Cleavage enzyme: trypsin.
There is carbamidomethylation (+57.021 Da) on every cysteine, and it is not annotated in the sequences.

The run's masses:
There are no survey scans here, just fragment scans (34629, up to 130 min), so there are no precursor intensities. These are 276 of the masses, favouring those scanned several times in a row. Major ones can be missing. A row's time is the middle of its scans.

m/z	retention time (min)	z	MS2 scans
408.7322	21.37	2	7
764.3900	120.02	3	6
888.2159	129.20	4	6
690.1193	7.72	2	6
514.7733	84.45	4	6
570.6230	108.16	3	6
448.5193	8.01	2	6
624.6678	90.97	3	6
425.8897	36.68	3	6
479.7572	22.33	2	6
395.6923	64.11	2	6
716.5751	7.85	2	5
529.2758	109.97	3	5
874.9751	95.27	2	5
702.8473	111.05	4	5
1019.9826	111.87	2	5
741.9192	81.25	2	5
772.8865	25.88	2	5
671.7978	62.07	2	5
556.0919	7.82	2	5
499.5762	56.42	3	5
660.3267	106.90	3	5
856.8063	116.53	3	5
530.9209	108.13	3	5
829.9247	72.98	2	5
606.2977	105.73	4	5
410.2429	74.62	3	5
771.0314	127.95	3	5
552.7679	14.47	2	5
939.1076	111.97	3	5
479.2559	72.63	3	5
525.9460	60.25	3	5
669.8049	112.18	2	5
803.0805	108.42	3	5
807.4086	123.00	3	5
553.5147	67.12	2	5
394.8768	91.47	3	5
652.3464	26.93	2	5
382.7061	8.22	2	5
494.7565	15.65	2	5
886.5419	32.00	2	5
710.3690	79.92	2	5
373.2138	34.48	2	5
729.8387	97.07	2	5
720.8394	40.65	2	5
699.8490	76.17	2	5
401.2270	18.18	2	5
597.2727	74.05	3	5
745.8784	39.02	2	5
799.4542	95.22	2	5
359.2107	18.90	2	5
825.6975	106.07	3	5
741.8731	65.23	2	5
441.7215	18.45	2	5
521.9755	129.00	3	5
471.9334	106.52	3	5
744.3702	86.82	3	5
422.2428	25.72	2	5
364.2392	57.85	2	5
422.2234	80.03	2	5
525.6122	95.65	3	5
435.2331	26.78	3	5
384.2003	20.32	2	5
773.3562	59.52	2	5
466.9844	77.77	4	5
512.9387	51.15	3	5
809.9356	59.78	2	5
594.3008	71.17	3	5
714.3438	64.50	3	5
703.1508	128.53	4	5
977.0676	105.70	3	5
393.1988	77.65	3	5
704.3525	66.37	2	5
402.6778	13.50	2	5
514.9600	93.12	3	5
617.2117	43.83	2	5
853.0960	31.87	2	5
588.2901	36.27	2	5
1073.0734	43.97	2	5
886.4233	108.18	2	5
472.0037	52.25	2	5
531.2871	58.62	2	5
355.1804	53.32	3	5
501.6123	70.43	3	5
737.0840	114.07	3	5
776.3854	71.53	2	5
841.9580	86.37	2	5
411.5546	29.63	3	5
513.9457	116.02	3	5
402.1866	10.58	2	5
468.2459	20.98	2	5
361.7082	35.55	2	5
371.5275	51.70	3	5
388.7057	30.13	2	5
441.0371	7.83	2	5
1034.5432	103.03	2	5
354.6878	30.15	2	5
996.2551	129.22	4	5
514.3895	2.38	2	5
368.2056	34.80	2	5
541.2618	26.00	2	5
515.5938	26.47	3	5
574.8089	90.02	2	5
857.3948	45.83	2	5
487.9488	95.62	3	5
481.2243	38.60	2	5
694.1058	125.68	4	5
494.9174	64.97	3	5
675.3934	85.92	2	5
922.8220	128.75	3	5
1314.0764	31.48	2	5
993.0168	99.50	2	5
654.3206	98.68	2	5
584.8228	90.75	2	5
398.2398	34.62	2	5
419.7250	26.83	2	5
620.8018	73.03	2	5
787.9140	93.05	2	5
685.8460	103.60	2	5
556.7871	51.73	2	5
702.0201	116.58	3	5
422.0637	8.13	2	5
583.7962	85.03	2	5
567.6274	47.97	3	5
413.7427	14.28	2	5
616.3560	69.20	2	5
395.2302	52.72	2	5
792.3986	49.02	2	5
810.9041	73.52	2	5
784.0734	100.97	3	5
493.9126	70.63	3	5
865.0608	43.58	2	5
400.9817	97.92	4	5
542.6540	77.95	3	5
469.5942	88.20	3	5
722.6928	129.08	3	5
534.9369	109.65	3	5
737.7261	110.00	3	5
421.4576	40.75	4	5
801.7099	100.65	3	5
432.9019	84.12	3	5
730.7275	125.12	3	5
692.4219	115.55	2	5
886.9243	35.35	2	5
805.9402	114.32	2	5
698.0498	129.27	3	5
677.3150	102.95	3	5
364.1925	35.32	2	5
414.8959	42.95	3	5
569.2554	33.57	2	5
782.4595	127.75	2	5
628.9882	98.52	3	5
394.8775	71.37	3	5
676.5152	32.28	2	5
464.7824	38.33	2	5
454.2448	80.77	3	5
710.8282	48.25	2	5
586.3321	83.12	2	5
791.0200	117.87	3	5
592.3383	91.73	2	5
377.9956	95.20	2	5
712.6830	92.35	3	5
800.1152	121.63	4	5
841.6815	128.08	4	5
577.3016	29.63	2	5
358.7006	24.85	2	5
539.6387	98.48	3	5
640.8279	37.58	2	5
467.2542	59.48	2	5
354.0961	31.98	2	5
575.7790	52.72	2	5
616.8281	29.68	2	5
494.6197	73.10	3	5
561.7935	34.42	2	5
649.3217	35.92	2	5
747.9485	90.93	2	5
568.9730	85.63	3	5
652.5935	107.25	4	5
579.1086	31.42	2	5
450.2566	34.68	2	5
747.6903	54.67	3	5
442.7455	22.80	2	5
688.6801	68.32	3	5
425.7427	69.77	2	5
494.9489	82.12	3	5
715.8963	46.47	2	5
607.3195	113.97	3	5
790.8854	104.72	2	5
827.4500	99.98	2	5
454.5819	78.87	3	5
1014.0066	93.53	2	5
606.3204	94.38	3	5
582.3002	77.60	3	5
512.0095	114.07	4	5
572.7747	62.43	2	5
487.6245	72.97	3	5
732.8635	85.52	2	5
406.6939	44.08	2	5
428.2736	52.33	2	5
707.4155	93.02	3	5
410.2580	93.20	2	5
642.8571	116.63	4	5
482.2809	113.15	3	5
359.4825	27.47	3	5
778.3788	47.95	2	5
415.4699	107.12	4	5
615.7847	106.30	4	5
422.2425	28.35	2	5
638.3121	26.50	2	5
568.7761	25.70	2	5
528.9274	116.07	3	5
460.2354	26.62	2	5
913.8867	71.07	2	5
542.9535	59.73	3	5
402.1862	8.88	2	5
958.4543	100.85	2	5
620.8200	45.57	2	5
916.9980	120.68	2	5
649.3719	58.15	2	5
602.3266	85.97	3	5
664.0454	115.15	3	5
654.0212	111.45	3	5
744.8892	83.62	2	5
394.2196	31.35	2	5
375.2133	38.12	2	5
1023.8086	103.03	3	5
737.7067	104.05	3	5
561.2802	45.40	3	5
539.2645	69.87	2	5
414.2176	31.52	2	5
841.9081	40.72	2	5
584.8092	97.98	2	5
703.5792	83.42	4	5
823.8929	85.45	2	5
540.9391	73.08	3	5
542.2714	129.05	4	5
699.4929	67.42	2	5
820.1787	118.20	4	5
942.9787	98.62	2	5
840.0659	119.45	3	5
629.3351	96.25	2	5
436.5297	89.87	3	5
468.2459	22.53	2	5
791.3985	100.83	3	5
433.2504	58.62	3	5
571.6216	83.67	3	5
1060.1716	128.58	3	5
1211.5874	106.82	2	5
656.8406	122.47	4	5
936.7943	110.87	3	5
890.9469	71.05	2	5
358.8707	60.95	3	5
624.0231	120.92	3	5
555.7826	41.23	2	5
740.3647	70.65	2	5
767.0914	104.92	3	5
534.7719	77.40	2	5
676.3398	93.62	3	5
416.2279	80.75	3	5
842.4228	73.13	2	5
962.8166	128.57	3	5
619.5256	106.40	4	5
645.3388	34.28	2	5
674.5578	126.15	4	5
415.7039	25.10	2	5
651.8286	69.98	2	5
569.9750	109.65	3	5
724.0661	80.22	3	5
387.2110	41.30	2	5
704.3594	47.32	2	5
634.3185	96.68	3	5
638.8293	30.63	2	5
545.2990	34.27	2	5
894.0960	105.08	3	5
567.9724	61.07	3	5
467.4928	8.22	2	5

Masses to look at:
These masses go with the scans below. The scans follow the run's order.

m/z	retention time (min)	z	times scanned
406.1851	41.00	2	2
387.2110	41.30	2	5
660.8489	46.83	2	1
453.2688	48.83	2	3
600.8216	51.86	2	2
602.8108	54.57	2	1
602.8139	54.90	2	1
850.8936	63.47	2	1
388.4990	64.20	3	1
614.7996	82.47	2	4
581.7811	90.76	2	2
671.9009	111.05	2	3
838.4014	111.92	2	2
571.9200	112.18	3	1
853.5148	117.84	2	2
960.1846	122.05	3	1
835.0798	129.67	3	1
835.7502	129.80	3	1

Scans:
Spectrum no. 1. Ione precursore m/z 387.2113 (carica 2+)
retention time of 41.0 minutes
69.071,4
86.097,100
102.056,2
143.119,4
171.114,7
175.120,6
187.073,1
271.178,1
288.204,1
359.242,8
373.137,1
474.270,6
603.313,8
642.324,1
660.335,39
Interpreted peaks:
y1: 175.120
y2: 288.204
y3: 359.242
y4: 474.270
y5: 603.313
y6: 660.335
b2: 171.114
y2-NH3: 271.178
y6-H2O: 642.324
a2: 143.119
internal-GE: 187.073
internal-GEDA: 373.137
imm(L/I): 86.097
imm(E): 102.056
Rank 1: IGEDAIR (high)

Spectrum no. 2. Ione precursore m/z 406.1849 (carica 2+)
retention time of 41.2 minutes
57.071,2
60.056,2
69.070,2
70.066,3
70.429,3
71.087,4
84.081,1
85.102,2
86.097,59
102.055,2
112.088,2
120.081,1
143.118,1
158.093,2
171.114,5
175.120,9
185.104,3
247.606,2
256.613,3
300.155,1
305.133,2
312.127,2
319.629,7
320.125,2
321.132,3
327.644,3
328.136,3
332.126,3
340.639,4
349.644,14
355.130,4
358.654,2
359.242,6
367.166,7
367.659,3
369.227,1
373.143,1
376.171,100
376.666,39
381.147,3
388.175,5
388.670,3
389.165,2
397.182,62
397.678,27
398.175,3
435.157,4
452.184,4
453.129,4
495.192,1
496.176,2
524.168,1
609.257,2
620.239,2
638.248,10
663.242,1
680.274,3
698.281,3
Compared with scan 1, this peptide measures about 37.95 Da heavier. Recurring here: that scan's b2, y1 and y3. Shifted by that mass: that scan's y6 to 698.281.
Interpreted peaks:
y1: 175.120
y3: 359.242
y4^2: 256.613
y5^2: 321.132
y6: 698.281
y6^2: 349.644
b2: 171.114
b3: 300.155
b4: 453.129
b5: 524.168
y1-NH3: 158.093
y4-NH3: 495.192
y4-H2O^2: 247.606
y5-H2O^2: 312.127
y6-H2O: 680.274
y6-H2O^2: 340.639
a2: 143.118
a5: 496.176
parent-H2O^2: 397.182
parent-NH3^2: 397.678
imm(L/I): 86.097
imm(E): 102.055
imm(R-NH3): 112.088
Rank 1: IGEDAIR plus a calcium ion in place of two protons (+37.947 Da), site not determined (fairly high)

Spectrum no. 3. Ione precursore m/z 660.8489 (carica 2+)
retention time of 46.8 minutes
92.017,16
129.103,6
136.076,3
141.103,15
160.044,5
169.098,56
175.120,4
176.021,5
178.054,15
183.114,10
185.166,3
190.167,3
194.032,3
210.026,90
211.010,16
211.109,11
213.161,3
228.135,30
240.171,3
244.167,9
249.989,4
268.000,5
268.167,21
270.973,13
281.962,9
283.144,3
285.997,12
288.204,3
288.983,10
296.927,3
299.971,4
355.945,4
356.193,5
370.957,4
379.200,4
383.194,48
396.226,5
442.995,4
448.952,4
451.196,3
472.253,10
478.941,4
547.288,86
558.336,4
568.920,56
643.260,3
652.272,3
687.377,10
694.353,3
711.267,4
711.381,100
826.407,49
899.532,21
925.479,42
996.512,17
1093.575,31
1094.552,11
Interpreted peaks:
y2: 244.167
y5: 472.253
y8: 711.381
y8^2: 356.193
y9: 826.407
y10: 925.479
y11: 996.512
y12: 1093.575
y12^2: 547.288
b2: 228.135
b4: 396.226
y1-H2O: 129.103
y8-NH3: 694.353
b2-NH3: 211.109
b4-NH3: 379.200
internal-PA-CO: 141.103
internal-PA: 169.098
internal-PAV: 268.167
internal-PAVD: 383.194
Rank 1: LNPAVDPAAGGNPK (high)

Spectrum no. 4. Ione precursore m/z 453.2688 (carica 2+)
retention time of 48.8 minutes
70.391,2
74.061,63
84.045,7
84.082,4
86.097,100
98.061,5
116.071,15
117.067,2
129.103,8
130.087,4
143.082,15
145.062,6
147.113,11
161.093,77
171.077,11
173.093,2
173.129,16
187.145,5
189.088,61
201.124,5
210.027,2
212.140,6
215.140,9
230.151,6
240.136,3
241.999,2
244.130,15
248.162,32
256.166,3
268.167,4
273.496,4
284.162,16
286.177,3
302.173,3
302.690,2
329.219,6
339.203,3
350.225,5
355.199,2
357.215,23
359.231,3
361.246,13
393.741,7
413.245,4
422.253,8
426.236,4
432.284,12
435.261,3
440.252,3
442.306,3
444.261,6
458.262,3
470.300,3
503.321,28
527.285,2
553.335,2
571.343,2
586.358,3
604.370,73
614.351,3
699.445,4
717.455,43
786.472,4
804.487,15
Interpreted peaks:
y1: 147.113
y2: 248.162
y3: 361.246
y4: 432.284
y5: 503.321
y6: 604.370
y6^2: 302.690
y7: 717.455
y7^2: 359.231
y8: 804.487
b2: 189.088
b3: 302.173
y1-H2O: 129.103
y1-NH3: 130.087
y2-H2O: 230.151
y6-H2O: 586.358
y7-H2O: 699.445
y7-H2O^2: 350.225
y8-H2O: 786.472
y8-H2O^2: 393.741
b2-H2O: 171.077
b3-H2O: 284.162
b6-H2O: 527.285
a1: 74.061
a2: 161.093
parent-H2O^2: 444.261
internal-AA: 143.082
internal-TA: 173.093
internal-SL-CO: 173.129
internal-LT-CO: 187.145
internal-SL: 201.124
internal-LT: 215.140
internal-TAA: 244.130
internal-AAI: 256.166
internal-LTA-H2O: 268.167
internal-LTA: 286.177
internal-LTAA: 357.215
imm(K-NH3): 84.082
imm(L/I): 86.097
Rank 1: TSLTAAITK (high)

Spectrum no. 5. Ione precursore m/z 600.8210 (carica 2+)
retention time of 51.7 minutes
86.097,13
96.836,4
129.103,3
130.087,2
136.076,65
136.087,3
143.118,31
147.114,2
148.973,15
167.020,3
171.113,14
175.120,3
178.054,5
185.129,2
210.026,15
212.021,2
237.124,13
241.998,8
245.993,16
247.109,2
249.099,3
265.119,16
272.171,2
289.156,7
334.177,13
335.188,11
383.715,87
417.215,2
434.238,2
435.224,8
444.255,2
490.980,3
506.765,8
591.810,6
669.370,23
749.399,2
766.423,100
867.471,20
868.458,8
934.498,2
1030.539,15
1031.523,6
Interpreted peaks:
y1: 175.120
y2: 272.171
y4: 444.255
y6: 669.370
y6^2: 335.188
y7: 766.423
y7^2: 383.715
y8: 867.471
y8^2: 434.238
y9: 1030.539
b2: 171.113
b3: 334.177
b4: 435.224
y7-NH3: 749.399
y9-H2O^2: 506.765
b4-H2O: 417.215
a2: 143.118
internal-YT-CO: 237.124
internal-YT-H2O: 247.109
internal-YT: 265.119
imm(L/I): 86.097
imm(Y): 136.076
Rank 1: GIYTPPQTAPR (high)

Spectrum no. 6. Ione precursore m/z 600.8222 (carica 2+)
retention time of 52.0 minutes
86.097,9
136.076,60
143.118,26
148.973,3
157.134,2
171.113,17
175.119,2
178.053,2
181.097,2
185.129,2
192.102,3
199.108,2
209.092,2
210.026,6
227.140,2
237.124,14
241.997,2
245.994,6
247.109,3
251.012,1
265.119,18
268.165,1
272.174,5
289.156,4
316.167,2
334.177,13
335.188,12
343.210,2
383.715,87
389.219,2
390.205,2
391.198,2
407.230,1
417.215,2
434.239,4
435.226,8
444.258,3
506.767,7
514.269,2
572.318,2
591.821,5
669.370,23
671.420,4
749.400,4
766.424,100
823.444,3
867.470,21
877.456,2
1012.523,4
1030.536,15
Same precursor as scan 5 and at about the same time. Shared peaks include scan 5's y4, y6, y6^2, y7, y7^2, y8, y8^2 and y9.
Interpreted peaks:
y1: 175.119
y2: 272.174
y3: 343.210
y4: 444.258
y5: 572.318
y6: 669.370
y6^2: 335.188
y7: 766.424
y7^2: 383.715
y8: 867.470
y8^2: 434.239
y9: 1030.536
b2: 171.113
b3: 334.177
b4: 435.226
y7-NH3: 749.400
y9-H2O: 1012.523
y9-H2O^2: 506.767
b3-H2O: 316.167
b4-H2O: 417.215
b5-H2O: 514.269
a2: 143.118
a4: 407.230
parent-H2O^2: 591.821
internal-TP-H2O: 181.097
internal-TP: 199.108
internal-YT-CO: 237.124
internal-YT-H2O: 247.109
internal-YT: 265.119
imm(L/I): 86.097
imm(Y): 136.076
Rank 1: GIYTPPQTAPR (high)

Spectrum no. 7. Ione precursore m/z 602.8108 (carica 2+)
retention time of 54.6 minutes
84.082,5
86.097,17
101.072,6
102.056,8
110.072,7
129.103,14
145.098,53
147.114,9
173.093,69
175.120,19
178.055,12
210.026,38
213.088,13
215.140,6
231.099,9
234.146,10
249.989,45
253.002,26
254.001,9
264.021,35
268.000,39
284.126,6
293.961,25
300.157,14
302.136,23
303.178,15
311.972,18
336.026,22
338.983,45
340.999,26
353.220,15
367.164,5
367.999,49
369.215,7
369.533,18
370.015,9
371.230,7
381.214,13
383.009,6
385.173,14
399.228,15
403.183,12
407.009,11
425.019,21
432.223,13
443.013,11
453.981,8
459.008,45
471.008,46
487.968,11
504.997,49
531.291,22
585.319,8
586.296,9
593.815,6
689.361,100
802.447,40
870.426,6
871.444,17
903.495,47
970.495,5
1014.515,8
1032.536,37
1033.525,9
Interpreted peaks:
y1: 175.120
y3: 303.178
y4: 432.223
y5: 531.291
y7: 689.361
y8: 802.447
y9: 903.495
y10: 1032.536
b2: 173.093
b3: 302.136
b4: 403.183
b3-H2O: 284.126
b4-H2O: 385.173
a2: 145.098
parent-H2O^2: 593.815
internal-AVE: 300.157
internal-LSAV: 371.230
imm(L/I): 86.097
imm(E): 102.056
Rank 1: TAETLSAVEGAR (high)

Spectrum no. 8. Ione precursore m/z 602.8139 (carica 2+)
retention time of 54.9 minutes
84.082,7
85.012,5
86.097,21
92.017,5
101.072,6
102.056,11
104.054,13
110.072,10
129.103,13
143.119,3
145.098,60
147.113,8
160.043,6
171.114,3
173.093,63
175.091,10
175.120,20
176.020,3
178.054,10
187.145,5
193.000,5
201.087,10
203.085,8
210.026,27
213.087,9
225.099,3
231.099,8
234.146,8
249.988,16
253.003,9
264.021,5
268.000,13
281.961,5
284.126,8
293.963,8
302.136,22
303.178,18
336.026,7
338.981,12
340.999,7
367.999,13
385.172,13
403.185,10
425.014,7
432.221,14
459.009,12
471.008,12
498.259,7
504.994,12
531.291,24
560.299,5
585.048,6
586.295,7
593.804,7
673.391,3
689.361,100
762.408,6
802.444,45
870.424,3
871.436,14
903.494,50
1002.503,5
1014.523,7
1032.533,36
The same precursor as scan 7 and at about the same time. Shared peaks include scan 7's y1, y3, y4, y5, y7, y8, y9 and y10.
Interpreted peaks:
y1: 175.120
y3: 303.178
y4: 432.221
y5: 531.291
y7: 689.361
y8: 802.444
y9: 903.494
y10: 1032.533
b2: 173.093
b3: 302.136
b4: 403.185
y10-H2O: 1014.523
b3-H2O: 284.126
b4-H2O: 385.172
b5-H2O: 498.259
a2: 145.098
parent-H2O^2: 593.804
internal-AV-CO: 143.119
internal-AV: 171.114
internal-AE: 201.087
internal-ET-H2O: 213.087
internal-ET: 231.099
imm(L/I): 86.097
imm(E): 102.056
Rank 1: TAETLSAVEGAR (high)

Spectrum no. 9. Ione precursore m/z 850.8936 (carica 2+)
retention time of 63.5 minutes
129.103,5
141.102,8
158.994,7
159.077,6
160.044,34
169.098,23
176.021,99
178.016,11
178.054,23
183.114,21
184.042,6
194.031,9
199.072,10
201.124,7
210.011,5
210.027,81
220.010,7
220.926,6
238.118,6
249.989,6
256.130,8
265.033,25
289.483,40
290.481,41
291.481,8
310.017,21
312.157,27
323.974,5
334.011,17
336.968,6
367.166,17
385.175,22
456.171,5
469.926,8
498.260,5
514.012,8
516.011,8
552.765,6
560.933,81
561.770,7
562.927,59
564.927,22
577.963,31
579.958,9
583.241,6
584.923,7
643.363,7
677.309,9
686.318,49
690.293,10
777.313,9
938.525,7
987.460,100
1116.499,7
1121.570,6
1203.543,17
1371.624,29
Interpreted peaks:
y7: 690.293
y8: 777.313
y10: 987.460
y11: 1116.499
y12: 1203.543
y14: 1371.624
y14^2: 686.318
b2: 201.124
b5: 498.260
y14-H2O^2: 677.309
b2-H2O: 183.114
b3-H2O: 312.157
internal-PAS-H2O: 238.118
internal-PAS: 256.130
internal-SEPA: 385.175
Rank 1: ISEPASEPLSGHASSTM (fairly high)

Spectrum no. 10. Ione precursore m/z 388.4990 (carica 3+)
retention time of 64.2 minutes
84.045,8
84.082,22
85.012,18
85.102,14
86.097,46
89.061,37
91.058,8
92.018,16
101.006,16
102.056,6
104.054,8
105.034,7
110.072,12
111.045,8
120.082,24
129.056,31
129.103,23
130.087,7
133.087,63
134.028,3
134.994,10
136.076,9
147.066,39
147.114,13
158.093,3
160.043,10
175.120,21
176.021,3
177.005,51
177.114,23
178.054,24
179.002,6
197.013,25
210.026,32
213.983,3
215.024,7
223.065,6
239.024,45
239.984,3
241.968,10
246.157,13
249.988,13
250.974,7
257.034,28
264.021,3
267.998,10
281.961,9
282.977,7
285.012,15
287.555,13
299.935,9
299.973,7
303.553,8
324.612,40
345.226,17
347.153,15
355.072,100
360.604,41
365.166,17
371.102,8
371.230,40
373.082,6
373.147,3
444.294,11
Interpreted peaks: none made
Rank 1: no peptide assigned

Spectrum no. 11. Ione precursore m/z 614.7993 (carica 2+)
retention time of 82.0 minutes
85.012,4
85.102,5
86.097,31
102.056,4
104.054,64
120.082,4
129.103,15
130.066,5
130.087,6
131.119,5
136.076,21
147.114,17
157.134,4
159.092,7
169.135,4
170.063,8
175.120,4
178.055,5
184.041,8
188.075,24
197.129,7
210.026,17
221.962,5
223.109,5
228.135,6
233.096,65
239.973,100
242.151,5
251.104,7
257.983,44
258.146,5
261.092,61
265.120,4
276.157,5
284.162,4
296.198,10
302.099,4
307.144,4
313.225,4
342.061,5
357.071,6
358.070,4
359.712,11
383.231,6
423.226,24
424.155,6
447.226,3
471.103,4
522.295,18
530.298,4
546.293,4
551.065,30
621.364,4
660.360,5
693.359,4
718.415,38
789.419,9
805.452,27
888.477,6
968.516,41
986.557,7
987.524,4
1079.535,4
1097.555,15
Interpreted peaks:
y1: 147.114
y2: 276.157
y3: 423.226
y4: 522.295
y5: 621.364
y6: 718.415
y6^2: 359.712
y7: 805.452
y8: 968.516
y9: 1097.555
b2: 261.092
b3: 424.155
y1-H2O: 129.103
y1-NH3: 130.087
y2-H2O: 258.146
a2: 233.096
internal-PV-CO: 169.135
internal-PV: 197.129
internal-YS-CO: 223.109
internal-YS: 251.104
internal-SPV: 284.162
internal-PVV: 296.198
internal-SPVV: 383.231
internal-YSPV: 447.226
imm(E): 102.056
imm(M): 104.054
imm(F): 120.082
imm(Y): 136.076
Rank 1: MEYSPVVFEK (high)

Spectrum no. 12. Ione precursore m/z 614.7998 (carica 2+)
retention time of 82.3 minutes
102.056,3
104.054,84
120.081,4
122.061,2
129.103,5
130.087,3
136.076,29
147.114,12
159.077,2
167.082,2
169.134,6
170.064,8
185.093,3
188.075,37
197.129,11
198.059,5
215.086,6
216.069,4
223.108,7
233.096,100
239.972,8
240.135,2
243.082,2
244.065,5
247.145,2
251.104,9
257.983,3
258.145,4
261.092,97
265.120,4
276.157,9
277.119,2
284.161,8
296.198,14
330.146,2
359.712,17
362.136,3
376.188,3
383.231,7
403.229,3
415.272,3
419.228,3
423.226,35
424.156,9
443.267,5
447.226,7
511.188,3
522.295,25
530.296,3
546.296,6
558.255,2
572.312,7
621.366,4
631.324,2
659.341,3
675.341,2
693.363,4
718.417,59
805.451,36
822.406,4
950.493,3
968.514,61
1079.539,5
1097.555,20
The same precursor as scan 11 and at about the same time. Shared peaks include that scan's y3, y4, y5, y6, y6^2, y7, y8 and y9.
Interpreted peaks:
y1: 147.114
y2: 276.157
y3: 423.226
y4: 522.295
y5: 621.366
y6: 718.417
y6^2: 359.712
y7: 805.451
y7^2: 403.229
y8: 968.514
y9: 1097.555
b2: 261.092
b3: 424.156
b4: 511.188
y1-H2O: 129.103
y1-NH3: 130.087
y2-H2O: 258.145
y9-H2O: 1079.539
b2-H2O: 243.082
a2: 233.096
internal-SP-H2O: 167.082
internal-PV-CO: 169.134
internal-SP: 185.093
internal-PV: 197.129
internal-YS-CO: 223.108
internal-VF: 247.145
internal-YS: 251.104
internal-FE: 277.119
internal-SPV: 284.161
internal-PVV: 296.198
internal-VFE: 376.188
internal-SPVV: 383.231
internal-PVVF: 443.267
internal-YSPV: 447.226
internal-PVVFE: 572.312
imm(E): 102.056
imm(M): 104.054
imm(F): 120.081
imm(Y): 136.076
Rank 1: MEYSPVVFEK (high)

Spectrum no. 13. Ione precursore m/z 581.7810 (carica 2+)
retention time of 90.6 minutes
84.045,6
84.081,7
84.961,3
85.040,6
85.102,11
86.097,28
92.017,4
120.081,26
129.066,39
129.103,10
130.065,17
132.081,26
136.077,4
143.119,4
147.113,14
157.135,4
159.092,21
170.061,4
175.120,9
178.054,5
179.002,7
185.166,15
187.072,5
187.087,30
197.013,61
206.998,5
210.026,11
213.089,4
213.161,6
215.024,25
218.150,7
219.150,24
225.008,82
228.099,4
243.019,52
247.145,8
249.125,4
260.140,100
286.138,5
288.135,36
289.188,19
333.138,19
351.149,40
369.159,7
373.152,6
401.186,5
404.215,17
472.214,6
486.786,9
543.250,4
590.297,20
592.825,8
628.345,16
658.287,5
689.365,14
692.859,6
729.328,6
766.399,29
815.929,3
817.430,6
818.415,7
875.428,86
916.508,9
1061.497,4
Interpreted peaks:
y1: 147.113
y2: 218.150
y3: 289.188
y4: 404.215
y5: 590.297
y6: 689.365
y7: 818.415
y8: 875.428
b2: 288.135
y1-H2O: 129.103
a2: 260.140
internal-WGE: 373.152
internal-VWD: 401.186
imm(E-H2O): 84.045
imm(K-NH3): 84.081
imm(W): 159.092
Rank 1: TWGEVWDAAK (high)

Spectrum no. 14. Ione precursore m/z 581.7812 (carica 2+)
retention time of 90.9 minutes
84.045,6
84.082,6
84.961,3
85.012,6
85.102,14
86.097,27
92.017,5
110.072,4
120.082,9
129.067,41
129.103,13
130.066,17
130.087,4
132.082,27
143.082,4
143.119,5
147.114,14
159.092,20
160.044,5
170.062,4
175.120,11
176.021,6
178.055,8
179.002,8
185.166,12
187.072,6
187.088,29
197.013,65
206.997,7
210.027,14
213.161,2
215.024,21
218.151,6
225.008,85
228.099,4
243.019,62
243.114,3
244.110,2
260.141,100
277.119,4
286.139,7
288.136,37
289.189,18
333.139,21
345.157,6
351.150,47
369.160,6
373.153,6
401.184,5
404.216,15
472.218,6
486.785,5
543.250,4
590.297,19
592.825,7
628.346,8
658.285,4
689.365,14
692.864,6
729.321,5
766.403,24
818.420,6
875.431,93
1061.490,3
Same precursor as scan 13 and at about the same time. The peaks in common include that scan's b2, y1, y2, y3, y4, y5, y6 and y8.
Interpreted peaks:
y1: 147.114
y2: 218.151
y3: 289.189
y4: 404.216
y5: 590.297
y6: 689.365
y8: 875.431
b2: 288.136
b3: 345.157
y1-H2O: 129.103
y1-NH3: 130.087
a2: 260.141
internal-GEV: 286.139
internal-WGE: 373.153
internal-VWD: 401.184
internal-WGEV: 472.218
imm(E-H2O): 84.045
imm(K-NH3): 84.082
imm(W): 159.092
Rank 1: TWGEVWDAAK (high)

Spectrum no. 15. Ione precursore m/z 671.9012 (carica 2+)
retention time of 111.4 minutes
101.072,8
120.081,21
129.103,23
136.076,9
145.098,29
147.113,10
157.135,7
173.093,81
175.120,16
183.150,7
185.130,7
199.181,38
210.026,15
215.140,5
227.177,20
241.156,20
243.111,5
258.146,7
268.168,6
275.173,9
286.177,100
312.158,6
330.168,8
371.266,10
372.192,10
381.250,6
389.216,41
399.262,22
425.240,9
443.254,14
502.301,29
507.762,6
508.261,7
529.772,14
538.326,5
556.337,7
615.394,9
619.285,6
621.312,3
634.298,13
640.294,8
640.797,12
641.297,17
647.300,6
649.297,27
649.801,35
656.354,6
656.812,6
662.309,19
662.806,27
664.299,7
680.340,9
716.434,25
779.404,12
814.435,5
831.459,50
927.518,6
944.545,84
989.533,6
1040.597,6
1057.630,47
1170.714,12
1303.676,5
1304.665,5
Interpreted peaks:
y1: 147.113
y2: 275.173
y3: 389.216
y4: 502.301
y6: 716.434
y7: 831.459
y8: 944.545
y9: 1057.630
y10: 1170.714
b2: 173.093
b3: 286.177
b4: 399.262
y1-H2O: 129.103
y2-NH3: 258.146
y3-NH3: 372.192
y7-NH3: 814.435
y8-NH3: 927.518
y9-NH3: 1040.597
b3-H2O: 268.168
b4-H2O: 381.250
a2: 145.098
a4: 371.266
internal-AI-CO: 157.135
internal-AI: 185.130
internal-II-CO: 199.181
internal-TI: 215.140
internal-II: 227.177
internal-NQ: 243.111
internal-LDT-H2O: 312.158
internal-LDT: 330.168
internal-ILDT: 443.254
imm(Q): 101.072
Rank 1: TAIILDTILNQK (high)

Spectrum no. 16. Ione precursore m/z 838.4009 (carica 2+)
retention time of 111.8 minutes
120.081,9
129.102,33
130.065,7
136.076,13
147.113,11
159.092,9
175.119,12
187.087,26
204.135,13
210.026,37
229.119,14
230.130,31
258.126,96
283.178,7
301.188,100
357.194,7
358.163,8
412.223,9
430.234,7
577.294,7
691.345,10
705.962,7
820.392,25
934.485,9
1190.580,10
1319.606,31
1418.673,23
Interpreted peaks:
y1: 147.113
y2: 204.135
y3: 301.188
y4: 430.234
y5: 577.294
y6: 691.345
y7: 820.392
y10: 1190.580
y11: 1319.606
y12: 1418.673
b2: 258.126
b3: 357.194
y1-H2O: 129.102
y3-H2O: 283.178
y4-H2O: 412.223
a2: 230.130
internal-VE: 229.119
internal-VEE: 358.163
imm(F): 120.081
imm(W): 159.092
Rank 1: AWVEEQLENFEPGK (high)

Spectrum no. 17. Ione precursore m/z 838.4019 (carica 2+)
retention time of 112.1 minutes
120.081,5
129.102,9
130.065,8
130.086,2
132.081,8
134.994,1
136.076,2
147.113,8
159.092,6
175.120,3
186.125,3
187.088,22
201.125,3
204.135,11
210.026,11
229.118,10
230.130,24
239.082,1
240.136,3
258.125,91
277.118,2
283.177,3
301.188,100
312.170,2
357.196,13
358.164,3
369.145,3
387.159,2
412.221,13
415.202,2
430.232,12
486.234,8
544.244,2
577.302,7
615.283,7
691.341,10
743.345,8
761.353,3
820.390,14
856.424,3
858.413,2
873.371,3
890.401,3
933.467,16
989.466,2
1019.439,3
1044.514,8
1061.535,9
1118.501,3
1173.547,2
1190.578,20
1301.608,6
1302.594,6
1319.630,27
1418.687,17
Same precursor as scan 16 and at about the same time. Shared peaks include scan 16's y3, y4, y5, y6, y7, y10, y11 and y12.
Interpreted peaks:
y1: 147.113
y2: 204.135
y3: 301.188
y4: 430.232
y5: 577.302
y6: 691.341
y7: 820.390
y8: 933.467
y9: 1061.535
y10: 1190.578
y11: 1319.630
y12: 1418.687
b2: 258.125
b3: 357.196
b4: 486.234
b5: 615.283
b6: 743.345
b7: 856.424
y1-H2O: 129.102
y1-NH3: 130.086
y2-H2O: 186.125
y3-H2O: 283.177
y4-H2O: 412.221
y9-NH3: 1044.514
y10-NH3: 1173.547
y11-H2O: 1301.608
y11-NH3: 1302.594
a2: 230.130
internal-VE-CO: 201.125
internal-VE: 229.118
internal-FE: 277.118
internal-VEE: 358.164
internal-WVE: 415.202
internal-WVEE: 544.244
imm(F): 120.081
imm(W): 159.092
Rank 1: AWVEEQLENFEPGK (high)

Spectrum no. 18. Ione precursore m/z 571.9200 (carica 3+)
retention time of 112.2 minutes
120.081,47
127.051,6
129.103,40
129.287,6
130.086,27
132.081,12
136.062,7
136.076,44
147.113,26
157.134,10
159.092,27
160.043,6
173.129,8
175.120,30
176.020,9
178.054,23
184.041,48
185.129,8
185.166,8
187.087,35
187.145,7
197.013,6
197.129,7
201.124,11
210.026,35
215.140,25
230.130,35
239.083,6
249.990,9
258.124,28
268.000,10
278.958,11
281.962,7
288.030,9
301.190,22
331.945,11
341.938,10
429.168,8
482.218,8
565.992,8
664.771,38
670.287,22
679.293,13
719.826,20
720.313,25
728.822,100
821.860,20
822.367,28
Interpreted peaks:
y1: 147.113
y3: 301.190
y11^2: 679.293
y12^2: 728.822
y13^2: 821.860
b2: 258.124
y1-H2O: 129.103
y1-NH3: 130.086
y11-H2O^2: 670.287
y12-H2O^2: 719.826
y12-NH3^2: 720.313
a2: 230.130
imm(F): 120.081
imm(W): 159.092
y13^2 M+1: 822.367
Rank 1: AWVEEQLENFEPGK plus a calcium ion in place of two protons (+37.947 Da), site not determined (very low)

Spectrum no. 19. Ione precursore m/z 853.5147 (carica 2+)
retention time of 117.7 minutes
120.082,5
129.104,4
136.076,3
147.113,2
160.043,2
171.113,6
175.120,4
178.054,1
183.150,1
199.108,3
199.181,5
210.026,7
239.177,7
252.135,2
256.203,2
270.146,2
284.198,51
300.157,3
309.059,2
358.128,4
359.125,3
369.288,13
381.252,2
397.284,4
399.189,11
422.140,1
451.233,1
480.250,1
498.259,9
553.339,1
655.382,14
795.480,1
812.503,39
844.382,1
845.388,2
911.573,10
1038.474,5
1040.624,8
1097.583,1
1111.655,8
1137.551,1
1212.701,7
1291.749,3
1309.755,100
Interpreted peaks:
y1: 175.120
y7: 812.503
y8: 911.573
y9: 1040.624
y10: 1111.655
y11: 1212.701
y12: 1309.755
y12^2: 655.382
b2: 171.113
b3: 284.198
b4: 397.284
y7-NH3: 795.480
y12-H2O: 1291.749
a3: 256.203
a4: 369.288
internal-PT: 199.108
internal-PTA-H2O: 252.135
internal-PTA: 270.146
internal-AEV: 300.157
internal-GLIP: 381.252
internal-PTAE: 399.189
internal-PTAEV: 498.259
Rank 1: LGLIPTAEVPLTNLVR (high)

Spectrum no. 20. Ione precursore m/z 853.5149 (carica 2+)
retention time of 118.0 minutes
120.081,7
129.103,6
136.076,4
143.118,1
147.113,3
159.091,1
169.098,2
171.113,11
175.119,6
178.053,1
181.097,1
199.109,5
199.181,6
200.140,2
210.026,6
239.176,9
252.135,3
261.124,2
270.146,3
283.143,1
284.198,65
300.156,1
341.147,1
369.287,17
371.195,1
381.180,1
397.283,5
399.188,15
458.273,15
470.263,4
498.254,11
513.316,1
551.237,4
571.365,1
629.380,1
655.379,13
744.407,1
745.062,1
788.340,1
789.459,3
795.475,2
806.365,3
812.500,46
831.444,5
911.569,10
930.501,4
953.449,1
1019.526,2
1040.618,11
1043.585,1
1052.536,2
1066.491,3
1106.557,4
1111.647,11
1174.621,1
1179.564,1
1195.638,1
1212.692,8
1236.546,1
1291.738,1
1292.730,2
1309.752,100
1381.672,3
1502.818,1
The same precursor as scan 19 and at about the same time. Recurring here: scan 19's y1, y7, y8, y9, y10, y11, y12 and y12^2.
Interpreted peaks:
y1: 175.119
y7: 812.500
y8: 911.569
y9: 1040.618
y10: 1111.647
y11: 1212.692
y12: 1309.752
y12^2: 655.379
b2: 171.113
b3: 284.198
b4: 397.283
y12-H2O: 1291.738
y12-NH3: 1292.730
a2: 143.118
a4: 369.287
internal-PT-H2O: 181.097
internal-PT: 199.109
internal-PTA-H2O: 252.135
internal-PTA: 270.146
internal-AEV: 300.156
internal-PTAE: 399.188
internal-PTAEV: 498.254
Rank 1: LGLIPTAEVPLTNLVR (high)

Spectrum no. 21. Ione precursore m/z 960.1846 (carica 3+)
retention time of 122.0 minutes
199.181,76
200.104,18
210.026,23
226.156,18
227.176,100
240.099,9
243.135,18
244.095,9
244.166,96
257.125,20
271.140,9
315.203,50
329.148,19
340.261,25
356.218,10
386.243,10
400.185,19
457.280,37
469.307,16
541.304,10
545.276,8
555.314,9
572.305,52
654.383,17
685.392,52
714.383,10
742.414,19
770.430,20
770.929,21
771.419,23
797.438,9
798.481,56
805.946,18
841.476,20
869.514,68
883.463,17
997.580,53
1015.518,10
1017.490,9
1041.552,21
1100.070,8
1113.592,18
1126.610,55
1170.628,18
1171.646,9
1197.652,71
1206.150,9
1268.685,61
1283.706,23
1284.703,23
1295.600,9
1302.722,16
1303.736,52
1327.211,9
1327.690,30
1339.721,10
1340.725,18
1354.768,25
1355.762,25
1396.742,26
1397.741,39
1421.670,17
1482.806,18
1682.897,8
Interpreted peaks:
y2: 244.166
y3: 315.203
y4: 386.243
y5: 457.280
y6: 572.305
y7: 685.392
y8: 798.481
y9: 869.514
y10: 997.580
y11: 1126.610
y12: 1197.652
y13: 1268.685
y14: 1339.721
y15: 1396.742
b2: 227.176
b3: 340.261
b4: 469.307
b6: 654.383
b11: 1170.628
b12: 1283.706
b13: 1354.768
b14: 1482.806
b15^2: 770.430
b16^2: 805.946
b17^2: 841.476
y2-H2O: 226.156
b16-NH3^2: 797.438
a2: 199.181
internal-AQ: 200.104
internal-LE: 243.135
internal-AQG: 257.125
internal-GAAA: 271.140
internal-AEQ: 329.148
internal-LLE: 356.218
internal-AAEQ: 400.185
b15^2 M+1: 770.929
b12 M+1: 1284.703
b13 M+1: 1355.762
y15 M+1: 1397.741
Rank 1: ILLEGQSVKDSLAQGAAAEQAIIDAAAPK (high)

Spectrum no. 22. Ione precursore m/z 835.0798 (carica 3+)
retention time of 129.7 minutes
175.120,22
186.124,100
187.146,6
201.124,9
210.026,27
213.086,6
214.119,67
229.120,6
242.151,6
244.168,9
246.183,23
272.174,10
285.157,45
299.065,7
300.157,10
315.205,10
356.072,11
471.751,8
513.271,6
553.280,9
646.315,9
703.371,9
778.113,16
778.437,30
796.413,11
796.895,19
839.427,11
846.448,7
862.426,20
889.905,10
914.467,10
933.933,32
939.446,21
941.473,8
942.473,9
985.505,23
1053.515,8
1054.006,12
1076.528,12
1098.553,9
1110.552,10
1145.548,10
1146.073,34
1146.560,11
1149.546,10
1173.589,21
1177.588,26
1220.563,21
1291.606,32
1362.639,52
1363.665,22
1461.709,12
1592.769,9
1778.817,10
Interpreted peaks:
y2: 246.183
y10: 1149.546
y11: 1220.563
y12: 1291.606
y12^2: 646.315
y13: 1362.639
y14: 1461.709
y15: 1592.769
y17: 1778.817
y17^2: 889.905
y18^2: 939.446
y20^2: 1053.515
y22^2: 1145.548
b2: 214.119
b3: 285.157
b5: 513.271
b19-NH3^2: 941.473
a2: 186.124
internal-LD-CO: 201.124
internal-LD: 229.120
internal-VAA: 242.151
internal-ALD: 300.157
internal-KVS: 315.205
Rank 1: NVALDLVDAMVAAADDKVSDEDVK (high)

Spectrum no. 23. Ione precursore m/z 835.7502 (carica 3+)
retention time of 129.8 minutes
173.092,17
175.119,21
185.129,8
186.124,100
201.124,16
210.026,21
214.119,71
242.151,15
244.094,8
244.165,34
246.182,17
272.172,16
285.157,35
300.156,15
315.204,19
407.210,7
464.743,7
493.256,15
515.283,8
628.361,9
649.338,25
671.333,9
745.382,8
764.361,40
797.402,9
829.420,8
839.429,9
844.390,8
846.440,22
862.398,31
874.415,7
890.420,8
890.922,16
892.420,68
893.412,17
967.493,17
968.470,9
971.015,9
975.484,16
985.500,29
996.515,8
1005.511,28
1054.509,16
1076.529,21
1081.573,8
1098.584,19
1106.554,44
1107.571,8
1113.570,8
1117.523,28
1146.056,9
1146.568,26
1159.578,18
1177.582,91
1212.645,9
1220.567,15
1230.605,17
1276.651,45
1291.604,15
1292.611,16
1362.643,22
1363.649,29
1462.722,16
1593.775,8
Interpreted peaks:
y2: 246.182
y11: 1220.567
y12: 1291.604
y13: 1362.643
b2: 214.119
b3: 285.157
a2: 186.124
internal-VAA: 242.151
internal-ALD: 300.156
internal-KVS: 315.204
y12 M+1: 1292.611
y13 M+1: 1363.649
Rank 1: NVALDLVDAMVAAADDKVSDEDVK selected as M+2 (fairly high)

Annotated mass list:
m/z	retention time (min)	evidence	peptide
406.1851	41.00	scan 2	IGEDAIR + a calcium ion in place of two protons (+37.947 Da) (site open)
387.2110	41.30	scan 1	IGEDAIR
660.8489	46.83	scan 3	LNPAVDPAAGGNPK
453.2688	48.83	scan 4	TSLTAAITK
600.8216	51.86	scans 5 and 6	GIYTPPQTAPR
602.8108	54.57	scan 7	TAETLSAVEGAR
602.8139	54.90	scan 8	TAETLSAVEGAR
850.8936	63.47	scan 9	ISEPASEPLSGHASSTM
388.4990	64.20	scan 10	unknown
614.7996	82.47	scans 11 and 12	MEYSPVVFEK
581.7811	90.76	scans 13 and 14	TWGEVWDAAK
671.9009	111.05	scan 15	TAIILDTILNQK
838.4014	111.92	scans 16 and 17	AWVEEQLENFEPGK
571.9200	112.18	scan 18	AWVEEQLENFEPGK + a calcium ion in place of two protons (+37.947 Da) (site open) (only a guess)
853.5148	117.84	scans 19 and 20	LGLIPTAEVPLTNLVR
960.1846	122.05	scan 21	ILLEGQSVKDSLAQGAAAEQAIIDAAAPK
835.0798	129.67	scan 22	NVALDLVDAMVAAADDKVSDEDVK
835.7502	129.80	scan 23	NVALDLVDAMVAAADDKVSDEDVK selected as M+2